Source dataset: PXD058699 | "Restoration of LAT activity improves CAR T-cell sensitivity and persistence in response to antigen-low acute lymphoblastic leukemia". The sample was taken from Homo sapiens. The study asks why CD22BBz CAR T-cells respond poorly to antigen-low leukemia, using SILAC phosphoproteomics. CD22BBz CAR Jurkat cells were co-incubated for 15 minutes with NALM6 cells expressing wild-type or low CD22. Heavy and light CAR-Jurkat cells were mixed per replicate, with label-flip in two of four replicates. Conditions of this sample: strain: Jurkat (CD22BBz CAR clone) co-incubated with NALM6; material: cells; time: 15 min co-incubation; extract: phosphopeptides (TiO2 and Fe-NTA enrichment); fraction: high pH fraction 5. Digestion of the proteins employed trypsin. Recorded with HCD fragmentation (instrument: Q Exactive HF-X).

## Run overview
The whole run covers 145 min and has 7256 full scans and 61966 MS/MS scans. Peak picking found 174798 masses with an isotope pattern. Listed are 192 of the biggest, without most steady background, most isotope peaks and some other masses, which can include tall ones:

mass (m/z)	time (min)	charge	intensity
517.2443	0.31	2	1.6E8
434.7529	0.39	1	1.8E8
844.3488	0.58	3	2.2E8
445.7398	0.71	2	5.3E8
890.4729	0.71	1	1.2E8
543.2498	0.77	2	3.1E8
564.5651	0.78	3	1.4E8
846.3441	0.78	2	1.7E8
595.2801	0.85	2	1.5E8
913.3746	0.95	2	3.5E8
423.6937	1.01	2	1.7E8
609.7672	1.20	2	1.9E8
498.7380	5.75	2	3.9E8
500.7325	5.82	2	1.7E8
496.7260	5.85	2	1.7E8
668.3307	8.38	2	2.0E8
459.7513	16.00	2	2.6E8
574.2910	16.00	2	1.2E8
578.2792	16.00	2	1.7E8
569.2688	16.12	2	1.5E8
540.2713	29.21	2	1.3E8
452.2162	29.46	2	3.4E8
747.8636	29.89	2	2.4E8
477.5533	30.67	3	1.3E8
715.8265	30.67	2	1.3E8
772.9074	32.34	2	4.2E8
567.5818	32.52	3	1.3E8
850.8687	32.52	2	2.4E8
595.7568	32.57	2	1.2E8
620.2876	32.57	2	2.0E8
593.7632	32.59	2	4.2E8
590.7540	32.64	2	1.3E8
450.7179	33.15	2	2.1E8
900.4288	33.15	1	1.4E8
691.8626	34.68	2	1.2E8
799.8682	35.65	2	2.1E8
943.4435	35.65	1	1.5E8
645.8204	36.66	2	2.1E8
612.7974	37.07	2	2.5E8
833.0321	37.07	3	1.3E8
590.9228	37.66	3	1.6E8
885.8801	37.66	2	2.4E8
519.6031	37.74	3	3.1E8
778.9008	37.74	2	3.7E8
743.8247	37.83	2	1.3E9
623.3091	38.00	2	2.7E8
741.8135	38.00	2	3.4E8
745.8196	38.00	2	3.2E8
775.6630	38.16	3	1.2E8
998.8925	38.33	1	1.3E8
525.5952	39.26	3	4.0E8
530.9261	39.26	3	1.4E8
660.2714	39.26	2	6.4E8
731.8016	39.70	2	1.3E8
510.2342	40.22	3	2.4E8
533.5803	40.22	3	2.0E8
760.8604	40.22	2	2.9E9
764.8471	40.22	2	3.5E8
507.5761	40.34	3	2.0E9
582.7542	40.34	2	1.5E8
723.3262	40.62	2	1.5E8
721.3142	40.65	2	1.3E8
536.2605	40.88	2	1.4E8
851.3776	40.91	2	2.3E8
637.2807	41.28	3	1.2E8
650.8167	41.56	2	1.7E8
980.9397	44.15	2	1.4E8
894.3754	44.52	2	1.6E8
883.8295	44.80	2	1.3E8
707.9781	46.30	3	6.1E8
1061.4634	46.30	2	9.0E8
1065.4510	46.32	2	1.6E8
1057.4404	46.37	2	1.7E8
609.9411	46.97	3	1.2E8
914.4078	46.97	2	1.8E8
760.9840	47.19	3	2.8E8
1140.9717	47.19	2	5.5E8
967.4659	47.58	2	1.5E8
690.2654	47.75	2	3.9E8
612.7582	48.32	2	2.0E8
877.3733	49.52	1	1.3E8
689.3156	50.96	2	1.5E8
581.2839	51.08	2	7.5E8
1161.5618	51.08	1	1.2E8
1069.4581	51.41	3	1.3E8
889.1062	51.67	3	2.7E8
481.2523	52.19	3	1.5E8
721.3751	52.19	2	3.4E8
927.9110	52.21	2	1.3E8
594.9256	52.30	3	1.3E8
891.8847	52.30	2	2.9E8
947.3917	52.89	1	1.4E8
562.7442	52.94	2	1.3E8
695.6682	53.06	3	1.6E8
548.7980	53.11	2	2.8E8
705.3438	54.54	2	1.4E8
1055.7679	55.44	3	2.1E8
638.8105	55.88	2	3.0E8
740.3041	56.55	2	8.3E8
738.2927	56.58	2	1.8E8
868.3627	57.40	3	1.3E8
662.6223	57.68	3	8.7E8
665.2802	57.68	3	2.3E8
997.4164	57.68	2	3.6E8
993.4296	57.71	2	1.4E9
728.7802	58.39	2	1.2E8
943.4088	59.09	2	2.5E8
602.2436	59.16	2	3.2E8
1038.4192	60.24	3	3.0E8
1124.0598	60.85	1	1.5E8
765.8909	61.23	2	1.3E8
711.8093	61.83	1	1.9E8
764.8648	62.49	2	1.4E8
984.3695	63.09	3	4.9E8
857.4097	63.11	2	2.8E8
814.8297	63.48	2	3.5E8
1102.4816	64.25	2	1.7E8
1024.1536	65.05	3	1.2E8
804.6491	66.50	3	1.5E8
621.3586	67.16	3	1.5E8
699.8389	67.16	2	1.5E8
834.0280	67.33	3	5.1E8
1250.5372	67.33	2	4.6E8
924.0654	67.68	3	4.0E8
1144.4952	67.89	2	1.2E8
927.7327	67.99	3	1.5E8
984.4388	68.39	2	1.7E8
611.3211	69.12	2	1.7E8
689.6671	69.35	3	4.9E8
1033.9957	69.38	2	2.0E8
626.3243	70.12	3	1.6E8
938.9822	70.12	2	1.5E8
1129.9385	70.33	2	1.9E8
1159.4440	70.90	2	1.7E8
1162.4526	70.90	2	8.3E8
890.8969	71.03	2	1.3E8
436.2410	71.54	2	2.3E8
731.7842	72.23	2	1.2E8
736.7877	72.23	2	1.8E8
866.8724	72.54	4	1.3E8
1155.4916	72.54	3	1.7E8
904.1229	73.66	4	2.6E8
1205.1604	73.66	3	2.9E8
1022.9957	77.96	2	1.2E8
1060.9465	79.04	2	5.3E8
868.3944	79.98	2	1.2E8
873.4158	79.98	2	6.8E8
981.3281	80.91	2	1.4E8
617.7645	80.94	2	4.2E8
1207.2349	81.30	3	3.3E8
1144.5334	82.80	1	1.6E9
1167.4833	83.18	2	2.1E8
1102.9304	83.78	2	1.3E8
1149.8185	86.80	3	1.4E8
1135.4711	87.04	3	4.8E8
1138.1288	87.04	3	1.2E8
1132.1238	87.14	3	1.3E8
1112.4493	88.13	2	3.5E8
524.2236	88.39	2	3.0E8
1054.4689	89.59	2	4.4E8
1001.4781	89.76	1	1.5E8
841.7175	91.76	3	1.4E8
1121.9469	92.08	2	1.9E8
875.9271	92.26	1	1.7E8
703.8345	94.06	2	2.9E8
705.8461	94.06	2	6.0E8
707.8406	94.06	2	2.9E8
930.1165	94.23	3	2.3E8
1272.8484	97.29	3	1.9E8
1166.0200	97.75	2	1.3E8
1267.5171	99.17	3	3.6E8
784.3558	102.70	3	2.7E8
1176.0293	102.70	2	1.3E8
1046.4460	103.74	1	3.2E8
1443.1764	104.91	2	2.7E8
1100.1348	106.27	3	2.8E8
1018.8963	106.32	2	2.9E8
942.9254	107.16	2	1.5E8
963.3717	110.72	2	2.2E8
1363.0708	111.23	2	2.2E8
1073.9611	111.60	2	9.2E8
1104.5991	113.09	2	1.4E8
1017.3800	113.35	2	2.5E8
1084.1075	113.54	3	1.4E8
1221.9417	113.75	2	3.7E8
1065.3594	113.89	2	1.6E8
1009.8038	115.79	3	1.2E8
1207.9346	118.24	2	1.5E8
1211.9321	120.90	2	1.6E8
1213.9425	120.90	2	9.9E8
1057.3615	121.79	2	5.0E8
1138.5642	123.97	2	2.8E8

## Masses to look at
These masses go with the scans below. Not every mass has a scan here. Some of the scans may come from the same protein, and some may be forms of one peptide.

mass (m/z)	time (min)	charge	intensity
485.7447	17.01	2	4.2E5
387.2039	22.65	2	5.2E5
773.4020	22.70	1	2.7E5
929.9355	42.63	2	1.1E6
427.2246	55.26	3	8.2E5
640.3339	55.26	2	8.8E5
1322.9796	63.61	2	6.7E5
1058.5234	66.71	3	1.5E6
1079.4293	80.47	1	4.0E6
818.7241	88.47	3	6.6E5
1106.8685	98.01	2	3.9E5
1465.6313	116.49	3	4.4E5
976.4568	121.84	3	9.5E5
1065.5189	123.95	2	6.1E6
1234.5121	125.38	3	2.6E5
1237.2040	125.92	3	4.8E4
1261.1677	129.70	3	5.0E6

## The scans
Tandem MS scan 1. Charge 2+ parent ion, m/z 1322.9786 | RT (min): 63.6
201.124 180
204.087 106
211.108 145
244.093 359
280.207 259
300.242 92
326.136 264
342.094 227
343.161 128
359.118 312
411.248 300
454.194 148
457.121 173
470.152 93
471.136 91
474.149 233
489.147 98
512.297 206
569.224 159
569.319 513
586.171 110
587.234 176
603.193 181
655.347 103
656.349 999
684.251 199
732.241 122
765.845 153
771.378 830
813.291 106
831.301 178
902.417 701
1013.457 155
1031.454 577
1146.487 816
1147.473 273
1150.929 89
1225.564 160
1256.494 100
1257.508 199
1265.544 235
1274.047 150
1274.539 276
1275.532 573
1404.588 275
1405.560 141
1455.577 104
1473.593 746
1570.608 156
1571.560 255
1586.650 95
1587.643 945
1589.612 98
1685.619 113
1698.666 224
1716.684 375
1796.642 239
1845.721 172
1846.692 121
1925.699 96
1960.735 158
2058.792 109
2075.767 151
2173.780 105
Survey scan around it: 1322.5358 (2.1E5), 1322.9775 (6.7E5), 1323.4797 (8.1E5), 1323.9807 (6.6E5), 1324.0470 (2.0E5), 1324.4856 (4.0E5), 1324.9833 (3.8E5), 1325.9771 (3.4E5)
Peak labels:
- y6+, 656.349
- y14-H3PO4+, 1587.643
- y7+, 771.378
- y10+, 1146.487
- y13-H3PO4+, 1473.593
- y8+, 902.417
- y9+, 1031.454
- y11+, 1275.532
- y5+, 569.319
- y15-H3PO4+, 1716.684
- internal DQ, 244.093
- internal DQD, 359.118
- y3+, 411.248
- y12+, 1404.588
- b3-H2O+, 326.136
- y2+, 280.207
- y13+, 1571.560
- y15-H2O+, 1796.642
- internal DQDD, 474.149
- y4+, 512.297
- b6-H2O+, 684.251
- y11-H2O+, 1257.508
- a2+, 201.124
- b7+, 831.301
- b5+, 587.234
- y16-H3PO4+, 1845.721
- b5-H2O+, 569.224
- y17-H3PO4+, 1960.735
- y9-H2O+, 1013.457
- y18-H3PO4+, 2075.767
- b4-H2O+, 454.194
- b2-H2O+, 211.108
- internal VDQ, 343.161
- y14+, 1685.619
- b7-H2O+, 813.291
- internal DDEE, 489.147
- y16-H2O+, 1925.699
Best candidate: EVDQDDEENS(+79.97)EEDEMDSGTMVR(+6.02) [high, 99%]
Source protein: Serine/threonine-protein kinase 4 (STK4, Q13043)

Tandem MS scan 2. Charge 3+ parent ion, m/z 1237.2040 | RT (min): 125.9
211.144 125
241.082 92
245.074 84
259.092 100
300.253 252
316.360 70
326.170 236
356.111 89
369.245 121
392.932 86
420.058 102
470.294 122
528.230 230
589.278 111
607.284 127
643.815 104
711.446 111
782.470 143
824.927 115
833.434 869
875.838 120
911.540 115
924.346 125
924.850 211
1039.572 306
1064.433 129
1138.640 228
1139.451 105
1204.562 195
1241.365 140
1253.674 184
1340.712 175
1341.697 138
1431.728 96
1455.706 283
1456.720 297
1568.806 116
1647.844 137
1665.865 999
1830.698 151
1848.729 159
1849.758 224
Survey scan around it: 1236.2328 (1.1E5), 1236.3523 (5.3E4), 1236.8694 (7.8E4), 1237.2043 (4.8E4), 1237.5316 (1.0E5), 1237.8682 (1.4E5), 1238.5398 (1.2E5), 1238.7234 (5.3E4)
Peak labels:
- y15+, 1665.865
- y15++, 833.434
- y9+, 1039.572
- y13+ 13C, 1456.720
- y13+, 1455.706
- internal PLD, 326.170
- internal PLDSD, 528.230
- y10+, 1138.640
- b15-H3PO4++ 13C, 924.850
- y11+, 1253.674
- y12+, 1340.712
- y7+, 782.470
- y15-H2O+, 1647.844
- b5+, 607.284
- internal PL, 211.144
- b15-H3PO4++, 924.346
- y4+, 470.294
- y3+, 369.245
- y14+, 1568.806
- y15-NH3++, 824.927
- y6+, 711.446
- b5-H2O+, 589.278
- b2+, 259.092
- b2-H2O+, 241.082
Best candidate: EEK(+4.03)ESPFS(+79.97)S(+79.97)EEEEEDVPLDSDVEQALQTFAK(+4.03) [low, 50%]; alternatively EEK(+4.03)ES(+79.97)PFSS(+79.97)EEEEEDVPLDSDVEQALQTFAK(+4.03) [very low, 20%]; alternatively EEK(+4.03)ES(+79.97)PFS(+79.97)SEEEEEDVPLDSDVEQALQTFAK(+4.03) [very low, 20%]
Source protein: [F-actin]-monooxygenase MICAL1 (MICAL1, Q8TDZ2)

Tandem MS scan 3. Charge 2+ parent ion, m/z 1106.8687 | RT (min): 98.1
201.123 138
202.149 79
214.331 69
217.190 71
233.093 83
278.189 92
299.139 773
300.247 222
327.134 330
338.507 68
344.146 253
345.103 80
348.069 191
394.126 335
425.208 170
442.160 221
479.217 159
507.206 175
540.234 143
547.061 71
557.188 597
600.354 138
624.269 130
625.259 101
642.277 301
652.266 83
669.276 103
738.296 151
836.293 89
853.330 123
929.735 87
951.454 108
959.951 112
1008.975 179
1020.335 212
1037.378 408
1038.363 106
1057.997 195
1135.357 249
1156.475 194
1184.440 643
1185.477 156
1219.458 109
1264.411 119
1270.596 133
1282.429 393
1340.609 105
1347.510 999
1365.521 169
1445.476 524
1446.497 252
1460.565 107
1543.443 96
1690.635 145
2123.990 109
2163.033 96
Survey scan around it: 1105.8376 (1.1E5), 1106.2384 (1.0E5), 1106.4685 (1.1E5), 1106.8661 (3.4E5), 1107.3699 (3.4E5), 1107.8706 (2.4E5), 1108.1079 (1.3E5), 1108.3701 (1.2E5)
Peak labels:
- a2+, 299.139
- b4+, 557.188
- y11-H3PO4+, 1445.476
- y10-H3PO4+, 1282.429
- internal YDD, 394.126
- b2+, 327.134
- internal DDI, 344.146
- y9-H3PO4+, 1135.357
- b3+, 442.160
- y8-H3PO4+, 1020.335
- internal YDDI, 507.206
- y3+, 425.208
- y6-H3PO4+, 738.296
- y4+, 540.234
- y7-H3PO4+, 853.330
- y5+, 669.276
- y11+, 1543.443
- b5-H2O+, 652.266
Best candidate: YYDDIYFDS(+79.97)DS(+79.97)EDEDR(+6.02) [high, 99%]
Source protein: E2F-associated phosphoprotein (EAPP, Q56P03)

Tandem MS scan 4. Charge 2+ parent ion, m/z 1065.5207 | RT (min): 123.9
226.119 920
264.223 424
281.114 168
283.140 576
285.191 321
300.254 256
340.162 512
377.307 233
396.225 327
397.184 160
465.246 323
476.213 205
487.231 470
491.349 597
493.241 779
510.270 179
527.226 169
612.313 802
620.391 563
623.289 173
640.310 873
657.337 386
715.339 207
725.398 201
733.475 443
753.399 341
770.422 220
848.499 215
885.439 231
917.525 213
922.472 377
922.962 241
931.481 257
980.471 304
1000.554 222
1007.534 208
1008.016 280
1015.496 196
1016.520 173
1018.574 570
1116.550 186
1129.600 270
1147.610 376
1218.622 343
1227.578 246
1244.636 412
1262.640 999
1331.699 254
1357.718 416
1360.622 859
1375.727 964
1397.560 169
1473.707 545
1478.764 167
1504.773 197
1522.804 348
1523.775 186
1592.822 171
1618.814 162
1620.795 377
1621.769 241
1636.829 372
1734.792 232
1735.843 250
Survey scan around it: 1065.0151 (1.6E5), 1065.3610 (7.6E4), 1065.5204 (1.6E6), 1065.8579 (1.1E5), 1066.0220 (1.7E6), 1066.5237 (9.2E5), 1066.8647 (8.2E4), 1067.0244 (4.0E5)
Peak labels:
- y11-H3PO4+, 1262.640
- y12-H3PO4+, 1375.727
- internal PQ, 226.119
- b6-NH3+, 640.310
- y11+, 1360.622
- b5-NH3+, 493.241
- y4+, 491.349
- internal GPQ, 283.140
- y9-H3PO4+, 1018.574
- y5+, 620.391
- y12+, 1473.707
- internal PQN, 340.162
- internal PQNF, 487.231
- y6+, 733.475
- y2+, 264.223
- b6+, 657.337
- y13+, 1620.795
- y10-H3PO4+, 1147.610
- y14-H3PO4+, 1636.829
- y13-H3PO4+, 1522.804
- b7-NH3+, 753.399
- b4+, 396.225
- y16++, 980.471
- y16-H3PO4++, 931.481
- y10-H2O+, 1227.578
- y3+, 377.307
- y14+, 1734.792
- b8+, 885.439
- b7+, 770.422
- y7+, 848.499
- y8-H3PO4+, 917.525
- internal PQNFID, 715.339
- y8+, 1015.496
- y9+, 1116.550
- b5+, 510.270
- p-H3PO4++, 1016.520
- b12+, 1397.560
- internal GPQN, 397.184
Best candidate: LGPQNFIDETS(+79.97)DIENLLK(+4.03) [fairly high, 95%]
Source protein: Ribosome biogenesis protein BMS1 homolog (BMS1, Q14692)

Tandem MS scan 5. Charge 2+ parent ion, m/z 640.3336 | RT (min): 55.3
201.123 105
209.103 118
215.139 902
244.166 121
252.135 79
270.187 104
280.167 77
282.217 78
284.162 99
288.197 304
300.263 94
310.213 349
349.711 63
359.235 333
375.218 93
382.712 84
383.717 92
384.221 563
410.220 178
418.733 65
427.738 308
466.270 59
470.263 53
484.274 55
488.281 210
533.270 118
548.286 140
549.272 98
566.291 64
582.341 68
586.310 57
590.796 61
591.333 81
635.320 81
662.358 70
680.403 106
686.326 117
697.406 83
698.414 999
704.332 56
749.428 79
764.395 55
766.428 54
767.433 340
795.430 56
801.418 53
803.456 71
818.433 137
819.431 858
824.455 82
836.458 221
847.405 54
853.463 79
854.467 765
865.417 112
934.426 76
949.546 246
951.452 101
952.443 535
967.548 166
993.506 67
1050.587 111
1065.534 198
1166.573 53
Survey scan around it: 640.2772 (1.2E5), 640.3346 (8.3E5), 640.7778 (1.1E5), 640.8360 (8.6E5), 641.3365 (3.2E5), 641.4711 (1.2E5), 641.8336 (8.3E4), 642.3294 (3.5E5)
Peak labels:
- y6+, 698.414
- b2+, 215.139
- y8-H3PO4+, 854.467
- y7-H3PO4++, 384.221
- y8+, 952.443
- b3-H2O+, 310.213
- y7-H3PO4+, 767.433
- y3+, 359.235
- y8-H3PO4++, 427.738
- y2+, 288.197
- y4+, 488.281
- y9+, 1065.534
- y9-H3PO4+, 967.548
- internal PLEAH, 548.286
- y9++, 533.270
- internal AH, 209.103
- y7+, 865.417
- y6-H2O+, 680.403
- internal IS, 201.123
- y2-H2O+, 270.187
- y8-H2O+, 934.426
- y6++, 349.711
- b5-H3PO4+, 484.274
- y7-H2O+, 847.405
- y4-H2O+, 470.263
- y10+, 1166.573
Best candidate: LTISS(+79.97)PLEAHK(+4.03) [high, 99%]
Source protein: Splicing factor 3B subunit 3 (SF3B3, Q15393)

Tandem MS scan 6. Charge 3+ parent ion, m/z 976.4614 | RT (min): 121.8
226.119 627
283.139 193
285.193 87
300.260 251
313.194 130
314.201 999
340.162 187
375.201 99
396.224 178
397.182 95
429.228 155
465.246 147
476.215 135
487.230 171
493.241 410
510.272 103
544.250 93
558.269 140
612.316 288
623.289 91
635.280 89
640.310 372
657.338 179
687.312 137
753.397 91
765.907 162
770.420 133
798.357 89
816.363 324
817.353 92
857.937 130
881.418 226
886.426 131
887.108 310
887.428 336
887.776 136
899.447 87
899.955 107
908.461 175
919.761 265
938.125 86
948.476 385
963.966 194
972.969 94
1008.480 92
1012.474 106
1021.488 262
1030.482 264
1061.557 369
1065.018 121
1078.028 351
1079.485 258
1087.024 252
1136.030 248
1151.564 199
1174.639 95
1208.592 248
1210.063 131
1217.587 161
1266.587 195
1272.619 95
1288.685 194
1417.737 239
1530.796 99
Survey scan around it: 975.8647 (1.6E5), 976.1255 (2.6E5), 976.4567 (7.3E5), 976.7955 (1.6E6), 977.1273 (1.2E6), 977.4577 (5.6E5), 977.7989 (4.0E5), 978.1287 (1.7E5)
Relative to scan 4, this peptide measures about 797.34 Da heavier. The peaks in common include scan 4's b4+, b5+, b6+ and b7+. Shifted by that mass: scan 4's y2+ to 1061.557 (y8+ here), y3+ to 1174.639 (y9+ here), y4+ to 1288.685 (y10+ here), y5+ to 1417.737 (y11+ here), y6+ to 1530.796 (y12+ here).
Peak labels:
- y2+, 314.201
- internal PQ, 226.119
- b5-NH3+, 493.241
- y7+, 948.476
- b6-NH3+, 640.310
- y8+, 1061.557
- y6+, 816.363
- y22+++, 919.761
- y17-H3PO4++, 1030.482
- y17++, 1079.485
- y18-H3PO4++, 1087.024
- y18++, 1136.030
- y11+, 1417.737
- y20++, 1266.587
- y10+, 1288.685
- internal GPQ, 283.139
- internal PQN, 340.162
- b6+, 657.338
- b4+, 396.224
- y15-H3PO4++, 908.461
- internal PQNF, 487.230
- y12++, 765.907
- y20-H3PO4++, 1217.587
- y3+, 429.228
- y4+, 558.269
- y5+, 687.312
- b7+, 770.420
- y14-H3PO4++, 857.937
- b5+, 510.272
- y12+, 1530.796
- internal NFI, 375.201
- internal GPQN, 397.182
- y9+, 1174.639
- y16-H3PO4++, 972.969
- b7-NH3+, 753.397
- y6-H2O+, 798.357
Best candidate: LGPQNFIDETS(+79.97)DIENLLK(+4.03)EEEDYK(+4.03) [fairly high, 90%]; alternatively LGPQNFIDET(+79.97)SDIENLLK(+4.03)EEEDYK(+4.03) [very low, 10%]
Source protein: Ribosome biogenesis protein BMS1 homolog (BMS1, Q14692)

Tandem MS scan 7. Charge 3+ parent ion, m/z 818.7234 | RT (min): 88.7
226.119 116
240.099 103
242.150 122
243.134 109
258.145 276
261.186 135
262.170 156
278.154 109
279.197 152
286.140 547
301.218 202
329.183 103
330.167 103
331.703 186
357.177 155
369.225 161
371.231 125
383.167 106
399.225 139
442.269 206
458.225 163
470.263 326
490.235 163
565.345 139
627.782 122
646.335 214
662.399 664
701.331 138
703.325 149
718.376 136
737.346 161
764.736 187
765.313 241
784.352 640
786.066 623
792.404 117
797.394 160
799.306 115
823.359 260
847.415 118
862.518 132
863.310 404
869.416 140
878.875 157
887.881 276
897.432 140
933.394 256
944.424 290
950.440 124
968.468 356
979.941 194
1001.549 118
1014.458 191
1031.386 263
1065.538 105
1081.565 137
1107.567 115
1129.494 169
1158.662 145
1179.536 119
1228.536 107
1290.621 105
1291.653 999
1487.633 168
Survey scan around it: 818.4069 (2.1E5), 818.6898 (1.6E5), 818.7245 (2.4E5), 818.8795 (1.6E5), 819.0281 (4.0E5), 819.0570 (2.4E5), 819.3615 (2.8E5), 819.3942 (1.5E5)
Peak labels:
- y10+, 1291.653
- p-H3PO4+++, 786.066
- b6+, 863.310
- b8+, 1031.386
- y10++, 646.335
- internal PAK(+4.03), 301.218
- b4-H3PO4+, 490.235
- p-CH4SO+++, 797.394
- y2-NH3+, 262.170
- y2+, 279.197
- y5-NH3+, 701.331
- y5+, 718.376
- y2-H2O+, 261.186
- b15++, 950.440
- y6+, 847.415
- b6-CH4SO+, 799.306
- y8+, 1107.567
- b2+, 278.154
- b6-H3PO4++, 383.167
- b9-H3PO4+, 1065.538
Best candidate: R(+6.02)DET(+79.97)M(+15.99)QPAK(+4.03)PSFLEYFEQK(+4.03) [high, 99%]
Source protein: Serine/threonine-protein kinase 4 (STK4, Q13043)

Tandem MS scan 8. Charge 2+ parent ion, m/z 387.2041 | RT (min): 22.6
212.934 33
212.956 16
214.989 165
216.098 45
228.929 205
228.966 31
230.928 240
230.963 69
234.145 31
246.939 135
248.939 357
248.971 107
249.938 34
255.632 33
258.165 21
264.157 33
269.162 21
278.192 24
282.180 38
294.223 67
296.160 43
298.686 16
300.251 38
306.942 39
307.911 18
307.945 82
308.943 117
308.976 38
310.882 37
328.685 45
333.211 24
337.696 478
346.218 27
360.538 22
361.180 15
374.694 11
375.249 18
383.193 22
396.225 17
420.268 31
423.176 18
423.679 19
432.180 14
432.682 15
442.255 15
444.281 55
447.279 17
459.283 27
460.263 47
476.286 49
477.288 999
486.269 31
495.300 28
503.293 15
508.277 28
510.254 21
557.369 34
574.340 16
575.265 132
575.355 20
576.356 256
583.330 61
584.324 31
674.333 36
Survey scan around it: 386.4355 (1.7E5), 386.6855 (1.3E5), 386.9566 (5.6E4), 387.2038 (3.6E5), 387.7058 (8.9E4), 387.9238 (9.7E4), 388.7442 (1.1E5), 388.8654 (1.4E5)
Peak labels:
- y5-H3PO4+, 477.288
- y6-H3PO4+, 576.356
- y5+, 575.265
- y2+, 294.223
- y6+, 674.333
- y4-H3PO4+, 420.268
- b6-H3PO4+, 495.300
Best candidate: VVGGS(+79.97)LR(+6.02) [high, 99%]
Source protein: Tyrosine-protein phosphatase non-receptor type 1 (PTPN1, P18031)

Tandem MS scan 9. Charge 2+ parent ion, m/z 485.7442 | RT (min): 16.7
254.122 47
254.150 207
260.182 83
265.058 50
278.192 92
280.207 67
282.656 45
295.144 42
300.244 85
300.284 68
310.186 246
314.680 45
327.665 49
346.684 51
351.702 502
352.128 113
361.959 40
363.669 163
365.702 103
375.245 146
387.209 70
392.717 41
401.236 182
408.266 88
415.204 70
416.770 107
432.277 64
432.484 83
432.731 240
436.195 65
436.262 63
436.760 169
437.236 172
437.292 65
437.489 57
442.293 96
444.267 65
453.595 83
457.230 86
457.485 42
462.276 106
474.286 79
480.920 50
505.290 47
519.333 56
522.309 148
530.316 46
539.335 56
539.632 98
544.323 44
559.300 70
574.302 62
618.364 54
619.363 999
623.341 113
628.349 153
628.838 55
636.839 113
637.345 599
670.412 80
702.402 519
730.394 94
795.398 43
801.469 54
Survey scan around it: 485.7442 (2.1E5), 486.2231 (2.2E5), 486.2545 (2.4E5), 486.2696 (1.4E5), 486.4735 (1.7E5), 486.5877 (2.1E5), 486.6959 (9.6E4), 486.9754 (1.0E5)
Peak labels:
- y5+, 619.363
- y6-H3PO4+, 702.402
- y6-H3PO4++, 351.702
- y5++, 310.186
- b3-H3PO4+, 254.150
- y7-H3PO4++, 401.236
- p-H3PO4++, 436.760
- y4+, 522.309
- b3+, 352.128
- y3+, 408.266
- y2+, 280.207
- y7-H3PO4+, 801.469
Best candidate: AVT(+79.97)PNQVR(+6.02) [high, 99%]
Source protein: [F-actin]-monooxygenase MICAL1 (MICAL1, Q8TDZ2)

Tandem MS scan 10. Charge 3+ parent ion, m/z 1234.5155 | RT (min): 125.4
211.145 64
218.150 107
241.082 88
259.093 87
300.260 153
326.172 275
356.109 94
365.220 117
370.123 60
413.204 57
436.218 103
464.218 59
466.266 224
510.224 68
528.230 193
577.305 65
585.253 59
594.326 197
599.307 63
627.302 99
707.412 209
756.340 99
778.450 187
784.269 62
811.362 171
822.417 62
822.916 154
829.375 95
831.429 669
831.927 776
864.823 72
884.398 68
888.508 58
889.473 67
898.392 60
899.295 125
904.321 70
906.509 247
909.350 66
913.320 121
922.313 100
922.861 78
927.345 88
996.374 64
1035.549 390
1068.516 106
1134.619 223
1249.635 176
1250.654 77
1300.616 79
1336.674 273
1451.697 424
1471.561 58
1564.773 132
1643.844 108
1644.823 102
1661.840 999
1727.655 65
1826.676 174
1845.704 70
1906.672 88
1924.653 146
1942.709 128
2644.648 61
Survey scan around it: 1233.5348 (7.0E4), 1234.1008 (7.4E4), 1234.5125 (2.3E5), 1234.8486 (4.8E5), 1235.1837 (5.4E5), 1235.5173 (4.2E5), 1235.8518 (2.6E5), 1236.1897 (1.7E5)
Peak labels:
- y15+, 1661.840
- y15++ 13C, 831.927
- y15++, 831.429
- y13+, 1451.697
- y9+, 1035.549
- internal PLD, 326.172
- y12+, 1336.674
- y8+, 906.509
- y4+, 466.266
- y10+, 1134.619
- y6+, 707.412
- y5+, 594.326
- internal PLDSD, 528.230
- y7+, 778.450
- y11+, 1249.635
- y15-NH3++, 822.916
- y14+, 1564.773
- b16-H3PO4+, 1942.709
- y3+, 365.220
- y15-H2O+, 1643.844
- y2+, 218.150
- y15-NH3+, 1644.823
- internal PLDSDV, 627.302
- b7-H3PO4+, 829.375
- b7+, 927.345
- b2-H2O+, 241.082
- b2+, 259.093
- b14-H3PO4++, 864.823
- y8-NH3+, 889.473
- b7-H2O+, 909.350
- y5-NH3+, 577.305
- internal PL, 211.145
- b8-H3PO4+, 996.374
- y15-H2O++, 822.417
- b5-H3PO4+, 585.253
- internal PLDS, 413.204
Best candidate: EEKES(+79.97)PFS(+79.97)SEEEEEDVPLDSDVEQALQTFAK [low, 60%]; alternatively EEKES(+79.97)PFSS(+79.97)EEEEEDVPLDSDVEQALQTFAK [very low, 35%]
Source protein: [F-actin]-monooxygenase MICAL1 (MICAL1, Q8TDZ2)

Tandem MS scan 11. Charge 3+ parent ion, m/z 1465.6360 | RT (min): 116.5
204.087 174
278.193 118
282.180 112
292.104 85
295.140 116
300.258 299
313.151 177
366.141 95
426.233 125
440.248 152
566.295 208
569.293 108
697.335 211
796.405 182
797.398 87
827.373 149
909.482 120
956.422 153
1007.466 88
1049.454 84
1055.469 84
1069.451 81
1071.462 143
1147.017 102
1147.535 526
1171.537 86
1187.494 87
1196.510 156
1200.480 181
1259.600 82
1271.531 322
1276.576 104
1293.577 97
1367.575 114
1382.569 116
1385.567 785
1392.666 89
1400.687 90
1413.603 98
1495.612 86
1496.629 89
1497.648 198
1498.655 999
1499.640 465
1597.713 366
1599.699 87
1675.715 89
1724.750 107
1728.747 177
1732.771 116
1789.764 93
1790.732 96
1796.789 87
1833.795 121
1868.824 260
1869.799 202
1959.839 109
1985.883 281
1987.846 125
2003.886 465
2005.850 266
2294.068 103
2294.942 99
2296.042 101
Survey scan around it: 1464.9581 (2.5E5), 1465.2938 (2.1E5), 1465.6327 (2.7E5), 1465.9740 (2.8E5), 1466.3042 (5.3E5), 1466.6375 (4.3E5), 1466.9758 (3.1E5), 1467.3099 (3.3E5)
Peak labels:
- y13+, 1498.655
- y12+, 1385.567
- y21-H3PO4++, 1147.535
- b19+, 2003.886
- y14+, 1597.713
- y11+, 1271.531
- b19-H2O+, 1985.883
- y17-H2O+, 1868.824
- y17-NH3+, 1869.799
- y10+, 1200.480
- y15+, 1728.747
- y21++, 1196.510
- y8+, 956.422
- y4+, 440.248
- y7+, 827.373
- y9+, 1071.462
- y12-H2O+, 1367.575
- y2+, 282.180
- y5+, 569.293
- b13-NH3+, 1276.576
- y21-H3PO4+, 2294.068
- y20+, 2294.942
- b13+, 1293.577
- b17+, 1789.764
- y28-NH3++, 1599.699
- y21-H2O++, 1187.494
- b11+, 1049.454
- y19-H2O++, 1055.469
Best candidate: VASTMTDGANTMIEHDDTLPS(+79.97)QLGTMVINAEDEEEEGTMK(+4.03) [medium, 75%]; alternatively VASTMTDGANTMIEHDDTLPSQLGT(+79.97)MVINAEDEEEEGTMK(+4.03) [very low, 10%]
Source protein: Serine/threonine-protein kinase 4 (STK4, Q13043)

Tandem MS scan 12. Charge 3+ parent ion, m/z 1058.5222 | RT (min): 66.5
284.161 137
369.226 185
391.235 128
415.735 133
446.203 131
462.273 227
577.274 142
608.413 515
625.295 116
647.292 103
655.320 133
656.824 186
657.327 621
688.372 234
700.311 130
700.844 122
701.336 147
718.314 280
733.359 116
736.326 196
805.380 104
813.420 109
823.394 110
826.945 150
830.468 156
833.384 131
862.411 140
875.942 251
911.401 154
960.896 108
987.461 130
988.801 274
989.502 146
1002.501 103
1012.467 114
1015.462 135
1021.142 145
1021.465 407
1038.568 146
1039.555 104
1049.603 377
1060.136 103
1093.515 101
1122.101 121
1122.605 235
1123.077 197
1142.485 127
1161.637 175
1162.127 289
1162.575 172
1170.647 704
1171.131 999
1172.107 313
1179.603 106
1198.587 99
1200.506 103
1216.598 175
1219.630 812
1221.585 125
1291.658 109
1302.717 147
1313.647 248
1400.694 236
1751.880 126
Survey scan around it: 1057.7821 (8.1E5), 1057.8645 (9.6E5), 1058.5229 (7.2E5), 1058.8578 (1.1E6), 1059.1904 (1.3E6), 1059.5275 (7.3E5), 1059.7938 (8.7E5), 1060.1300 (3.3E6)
Peak labels:
- y23++, 1219.630
- y23-H3PO4++, 1170.647
- y5+, 608.413
- y9+, 1049.603
- b8-H2O+, 718.314
- y16++, 875.942
- y12+, 1400.694
- y22-H3PO4++ 13C, 1122.605
- internal PPPVA, 462.273
- b8+, 736.326
- y6++, 369.226
- y10+, 1216.598
- y22-NH3++, 1162.575
- y16-H3PO4++, 826.945
- y12-H3PO4+, 1302.717
- internal VPS, 284.161
- b5-H2O+, 446.203
- b9+, 833.384
- internal PPPV, 391.235
- y12++, 700.844
- y22-H3PO4++, 1122.101
- a9+, 805.380
- y10-H2O+, 1198.587
Best candidate: YGGSVGSQPPPVAPEPGPVPSS(+79.97)PSQEPPTK(+4.03)R(+6.02) [fairly high, 90%]
Source protein: UBX domain-containing protein 1 (UBXN1, Q04323)

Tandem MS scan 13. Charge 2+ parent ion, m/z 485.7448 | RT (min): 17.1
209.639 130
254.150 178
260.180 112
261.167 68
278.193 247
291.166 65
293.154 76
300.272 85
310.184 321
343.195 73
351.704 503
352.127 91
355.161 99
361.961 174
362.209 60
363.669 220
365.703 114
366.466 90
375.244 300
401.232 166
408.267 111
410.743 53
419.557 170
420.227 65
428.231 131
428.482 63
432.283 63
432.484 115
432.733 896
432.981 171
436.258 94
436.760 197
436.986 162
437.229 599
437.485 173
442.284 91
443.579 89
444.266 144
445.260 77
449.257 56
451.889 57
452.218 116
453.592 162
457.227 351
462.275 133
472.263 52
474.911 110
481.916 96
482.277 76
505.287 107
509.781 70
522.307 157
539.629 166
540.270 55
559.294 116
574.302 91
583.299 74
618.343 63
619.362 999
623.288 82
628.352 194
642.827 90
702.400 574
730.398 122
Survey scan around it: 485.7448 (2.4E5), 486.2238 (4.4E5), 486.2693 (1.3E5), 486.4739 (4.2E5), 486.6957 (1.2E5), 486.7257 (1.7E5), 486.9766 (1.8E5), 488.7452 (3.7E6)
Same precursor as scan 9 and at about the same time. The peaks in common include scan 9's b3+, y3+, y4+, y5+ and y5++.
Peak labels:
- y5+, 619.362
- y6-H3PO4+, 702.400
- y6-H3PO4++, 351.704
- y5++, 310.184
- p-H3PO4++, 436.760
- b3-H3PO4+, 254.150
- y7-H3PO4++, 401.232
- y4+, 522.307
- y3+, 408.267
- y4-NH3+, 505.287
- b3+, 352.127
Best candidate: AVT(+79.97)PNQVR(+6.02) [high, 99%]
Source protein: [F-actin]-monooxygenase MICAL1 (MICAL1, Q8TDZ2)

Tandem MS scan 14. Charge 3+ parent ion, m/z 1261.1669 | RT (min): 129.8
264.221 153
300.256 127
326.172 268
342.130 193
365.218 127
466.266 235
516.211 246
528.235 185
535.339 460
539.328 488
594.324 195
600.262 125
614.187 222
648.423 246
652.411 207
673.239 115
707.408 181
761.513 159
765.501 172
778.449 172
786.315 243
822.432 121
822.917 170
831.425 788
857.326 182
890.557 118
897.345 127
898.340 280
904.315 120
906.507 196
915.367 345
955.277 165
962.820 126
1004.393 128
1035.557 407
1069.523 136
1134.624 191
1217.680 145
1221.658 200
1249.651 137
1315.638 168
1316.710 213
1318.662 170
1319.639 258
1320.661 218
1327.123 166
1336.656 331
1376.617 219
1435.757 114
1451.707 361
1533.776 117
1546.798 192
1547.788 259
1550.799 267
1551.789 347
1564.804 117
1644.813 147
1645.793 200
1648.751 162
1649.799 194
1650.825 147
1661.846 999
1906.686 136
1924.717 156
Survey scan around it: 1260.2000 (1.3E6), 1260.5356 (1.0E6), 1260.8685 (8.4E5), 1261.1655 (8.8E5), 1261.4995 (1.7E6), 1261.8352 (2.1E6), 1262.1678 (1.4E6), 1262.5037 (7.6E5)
Peak labels:
- y15+, 1661.846
- y15++, 831.425
- y9+, 1035.557
- y13+, 1451.707
- y12+, 1336.656
- internal PLD, 326.172
- y14-NH3+, 1547.788
- y12-NH3+, 1319.639
- y4+, 466.266
- y8+, 906.507
- y5+, 594.324
- y14-H2O+, 1546.798
- y10+, 1134.624
- internal PLDSD, 528.235
- y6+, 707.408
- y7+, 778.449
- y12-H2O+, 1318.662
- y15-NH3++, 822.917
- y15-NH3+, 1644.813
- y11+, 1249.651
- y3+, 365.218
- y15-H2O++, 822.432
- y14+, 1564.804
Best candidate: EEKES(+79.97)PFS(+79.97)S(+79.97)EEEEEDVPLDSDVEQALQTFAK [medium, 70%]
Source protein: [F-actin]-monooxygenase MICAL1 (MICAL1, Q8TDZ2), if the peptide is right

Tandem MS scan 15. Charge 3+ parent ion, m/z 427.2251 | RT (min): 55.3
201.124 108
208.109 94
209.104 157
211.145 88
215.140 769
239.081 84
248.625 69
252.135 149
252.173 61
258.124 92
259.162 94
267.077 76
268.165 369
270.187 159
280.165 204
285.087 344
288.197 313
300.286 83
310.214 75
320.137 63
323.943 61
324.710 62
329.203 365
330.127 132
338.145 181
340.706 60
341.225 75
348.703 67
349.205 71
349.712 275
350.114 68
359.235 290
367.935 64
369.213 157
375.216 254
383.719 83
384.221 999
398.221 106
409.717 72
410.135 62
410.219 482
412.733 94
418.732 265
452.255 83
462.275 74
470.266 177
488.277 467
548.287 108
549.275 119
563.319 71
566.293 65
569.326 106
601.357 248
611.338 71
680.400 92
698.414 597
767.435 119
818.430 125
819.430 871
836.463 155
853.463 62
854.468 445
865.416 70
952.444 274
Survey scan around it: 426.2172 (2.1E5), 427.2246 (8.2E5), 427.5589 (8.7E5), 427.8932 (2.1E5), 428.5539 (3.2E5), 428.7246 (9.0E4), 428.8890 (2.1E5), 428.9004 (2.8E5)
The same neutral mass as scan 5, in a different charge state and at about the same time. Recurring here: that scan's b2+, y2+, y3+, y4+, y6+, y6++, y7+ and y8+.
Peak labels:
- y7-H3PO4++, 384.221
- b2+, 215.140
- y6+, 698.414
- y4+, 488.277
- y8-H3PO4+, 854.468
- y2+, 288.197
- y3+, 359.235
- y6++, 349.712
- y8+, 952.444
- y5+, 601.357
- internal EAH, 338.145
- y4-H2O+, 470.266
- y2-H2O+, 270.187
- internal AH, 209.104
- y7-H3PO4+, 767.435
- internal IS, 201.124
- internal PLEAH, 548.287
- y6-H2O+, 680.400
- internal PL, 211.145
- b3-H2O+, 310.214
- y3-H2O+, 341.225
- y7+, 865.416
- internal EAH-H2O, 320.137
- y6-H2O++, 340.706
Best candidate: LTISS(+79.97)PLEAHK(+4.03) [high, 99%]
Source protein: Splicing factor 3B subunit 3 (SF3B3, Q15393)

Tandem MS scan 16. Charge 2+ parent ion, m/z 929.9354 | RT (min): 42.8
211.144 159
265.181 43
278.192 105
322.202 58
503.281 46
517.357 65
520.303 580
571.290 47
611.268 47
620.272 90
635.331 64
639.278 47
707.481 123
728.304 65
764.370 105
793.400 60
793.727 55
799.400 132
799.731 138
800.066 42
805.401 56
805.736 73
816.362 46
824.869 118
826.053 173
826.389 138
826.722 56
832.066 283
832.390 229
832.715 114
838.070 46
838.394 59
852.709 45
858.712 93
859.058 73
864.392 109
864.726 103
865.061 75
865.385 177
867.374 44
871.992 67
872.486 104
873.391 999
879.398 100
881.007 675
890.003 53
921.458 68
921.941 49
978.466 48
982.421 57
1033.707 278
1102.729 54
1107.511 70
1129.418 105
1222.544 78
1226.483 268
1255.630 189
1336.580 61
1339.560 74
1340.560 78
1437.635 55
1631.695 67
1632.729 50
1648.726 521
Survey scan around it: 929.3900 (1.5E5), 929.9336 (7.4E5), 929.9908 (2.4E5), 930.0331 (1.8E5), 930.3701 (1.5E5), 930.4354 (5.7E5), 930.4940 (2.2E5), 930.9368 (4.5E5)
Peak labels:
- y16++, 873.391
- y5+, 520.303
- y15+, 1648.726
- b2+, 211.144
- y15++, 824.869
- y16-H2O++, 864.392
- y7+, 764.370
- y8+, 879.398
- y11+, 1222.544
- b12+ 13C, 1340.560
- b12+, 1339.560
- y10+, 1107.511
- y15-NH3+, 1631.695
- y6+, 635.331
- y12+, 1336.580
- y3+, 322.202
- y13+, 1437.635
- y9+, 978.466
- internal PPNTND, 639.278
- y5-NH3+, 503.281
- y15-NH3++, 816.362
- y2+, 265.181
Best candidate: LPPNTNDEVDEDPTGNK(+4.03) [high, 99%]
Source protein: Splicing factor 3B subunit 3 (SF3B3, Q15393)

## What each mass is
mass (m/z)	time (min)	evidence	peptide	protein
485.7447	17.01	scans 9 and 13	AVT(+79.97)PNQVR(+6.02)	MICAL1
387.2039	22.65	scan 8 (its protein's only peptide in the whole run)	VVGGS(+79.97)LR(+6.02)	PTPN1 (rests on one peptide)
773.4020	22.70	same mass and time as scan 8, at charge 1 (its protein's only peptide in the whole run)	VVGGS(+79.97)LR(+6.02)	PTPN1 (rests on one peptide)
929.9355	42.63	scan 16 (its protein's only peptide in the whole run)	LPPNTNDEVDEDPTGNK(+4.03)	SF3B3 (rests on one peptide)
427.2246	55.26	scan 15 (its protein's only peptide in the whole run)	LTISS(+79.97)PLEAHK(+4.03)	SF3B3 (rests on one peptide)
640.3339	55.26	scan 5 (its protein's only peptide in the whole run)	LTISS(+79.97)PLEAHK(+4.03)	SF3B3 (rests on one peptide)
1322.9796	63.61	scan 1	EVDQDDEENS(+79.97)EEDEMDSGTMVR(+6.02)	STK4
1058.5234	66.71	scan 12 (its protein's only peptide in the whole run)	YGGSVGSQPPPVAPEPGPVPSS(+79.97)PSQEPPTK(+4.03)R(+6.02)	UBXN1 (rests on one peptide)
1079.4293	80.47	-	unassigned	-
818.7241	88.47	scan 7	R(+6.02)DET(+79.97)M(+15.99)QPAK(+4.03)PSFLEYFEQK(+4.03)	STK4
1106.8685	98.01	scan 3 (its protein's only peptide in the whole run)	YYDDIYFDS(+79.97)DS(+79.97)EDEDR(+6.02)	EAPP (rests on one peptide)
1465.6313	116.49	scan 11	VASTMTDGANTMIEHDDTLPS(+79.97)QLGTMVINAEDEEEEGTMK(+4.03) (site uncertain)	STK4
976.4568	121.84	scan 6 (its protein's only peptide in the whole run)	LGPQNFIDETS(+79.97)DIENLLK(+4.03)EEEDYK(+4.03) (site uncertain)	BMS1 (rests on one peptide)
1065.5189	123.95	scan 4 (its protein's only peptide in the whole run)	LGPQNFIDETS(+79.97)DIENLLK(+4.03)	BMS1 (rests on one peptide)
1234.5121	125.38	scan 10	EEKES(+79.97)PFS(+79.97)SEEEEEDVPLDSDVEQALQTFAK (site uncertain)	MICAL1
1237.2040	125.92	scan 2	EEK(+4.03)ESPFS(+79.97)S(+79.97)EEEEEDVPLDSDVEQALQTFAK(+4.03) (site uncertain)	MICAL1
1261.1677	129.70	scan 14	EEKES(+79.97)PFS(+79.97)S(+79.97)EEEEEDVPLDSDVEQALQTFAK (uncertain)	MICAL1, if the peptide is right

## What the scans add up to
- Scans 1, 7 and 11: 3 peptides of Serine/threonine-protein kinase 4 (STK4, Q13043). These scans cover residues 311-332, 343-382 and 384-402 of its 487 residues.
- Scans 2, 9, 10 and 13: 2 peptides of [F-actin]-monooxygenase MICAL1 (MICAL1, Q8TDZ2). These scans cover residues 473-480 and 868-898 of its 1067 residues. Scan 14 may belong here too.
- Scans 4 and 6: 2 peptides of Ribosome biogenesis protein BMS1 homolog (BMS1, Q14692). These scans cover residues 629-652 of its 1282 residues.
- Scans 5, 15 and 16: 2 peptides of Splicing factor 3B subunit 3 (SF3B3, Q15393). These scans cover residues 152-162 and 1058-1074 of its 1217 residues.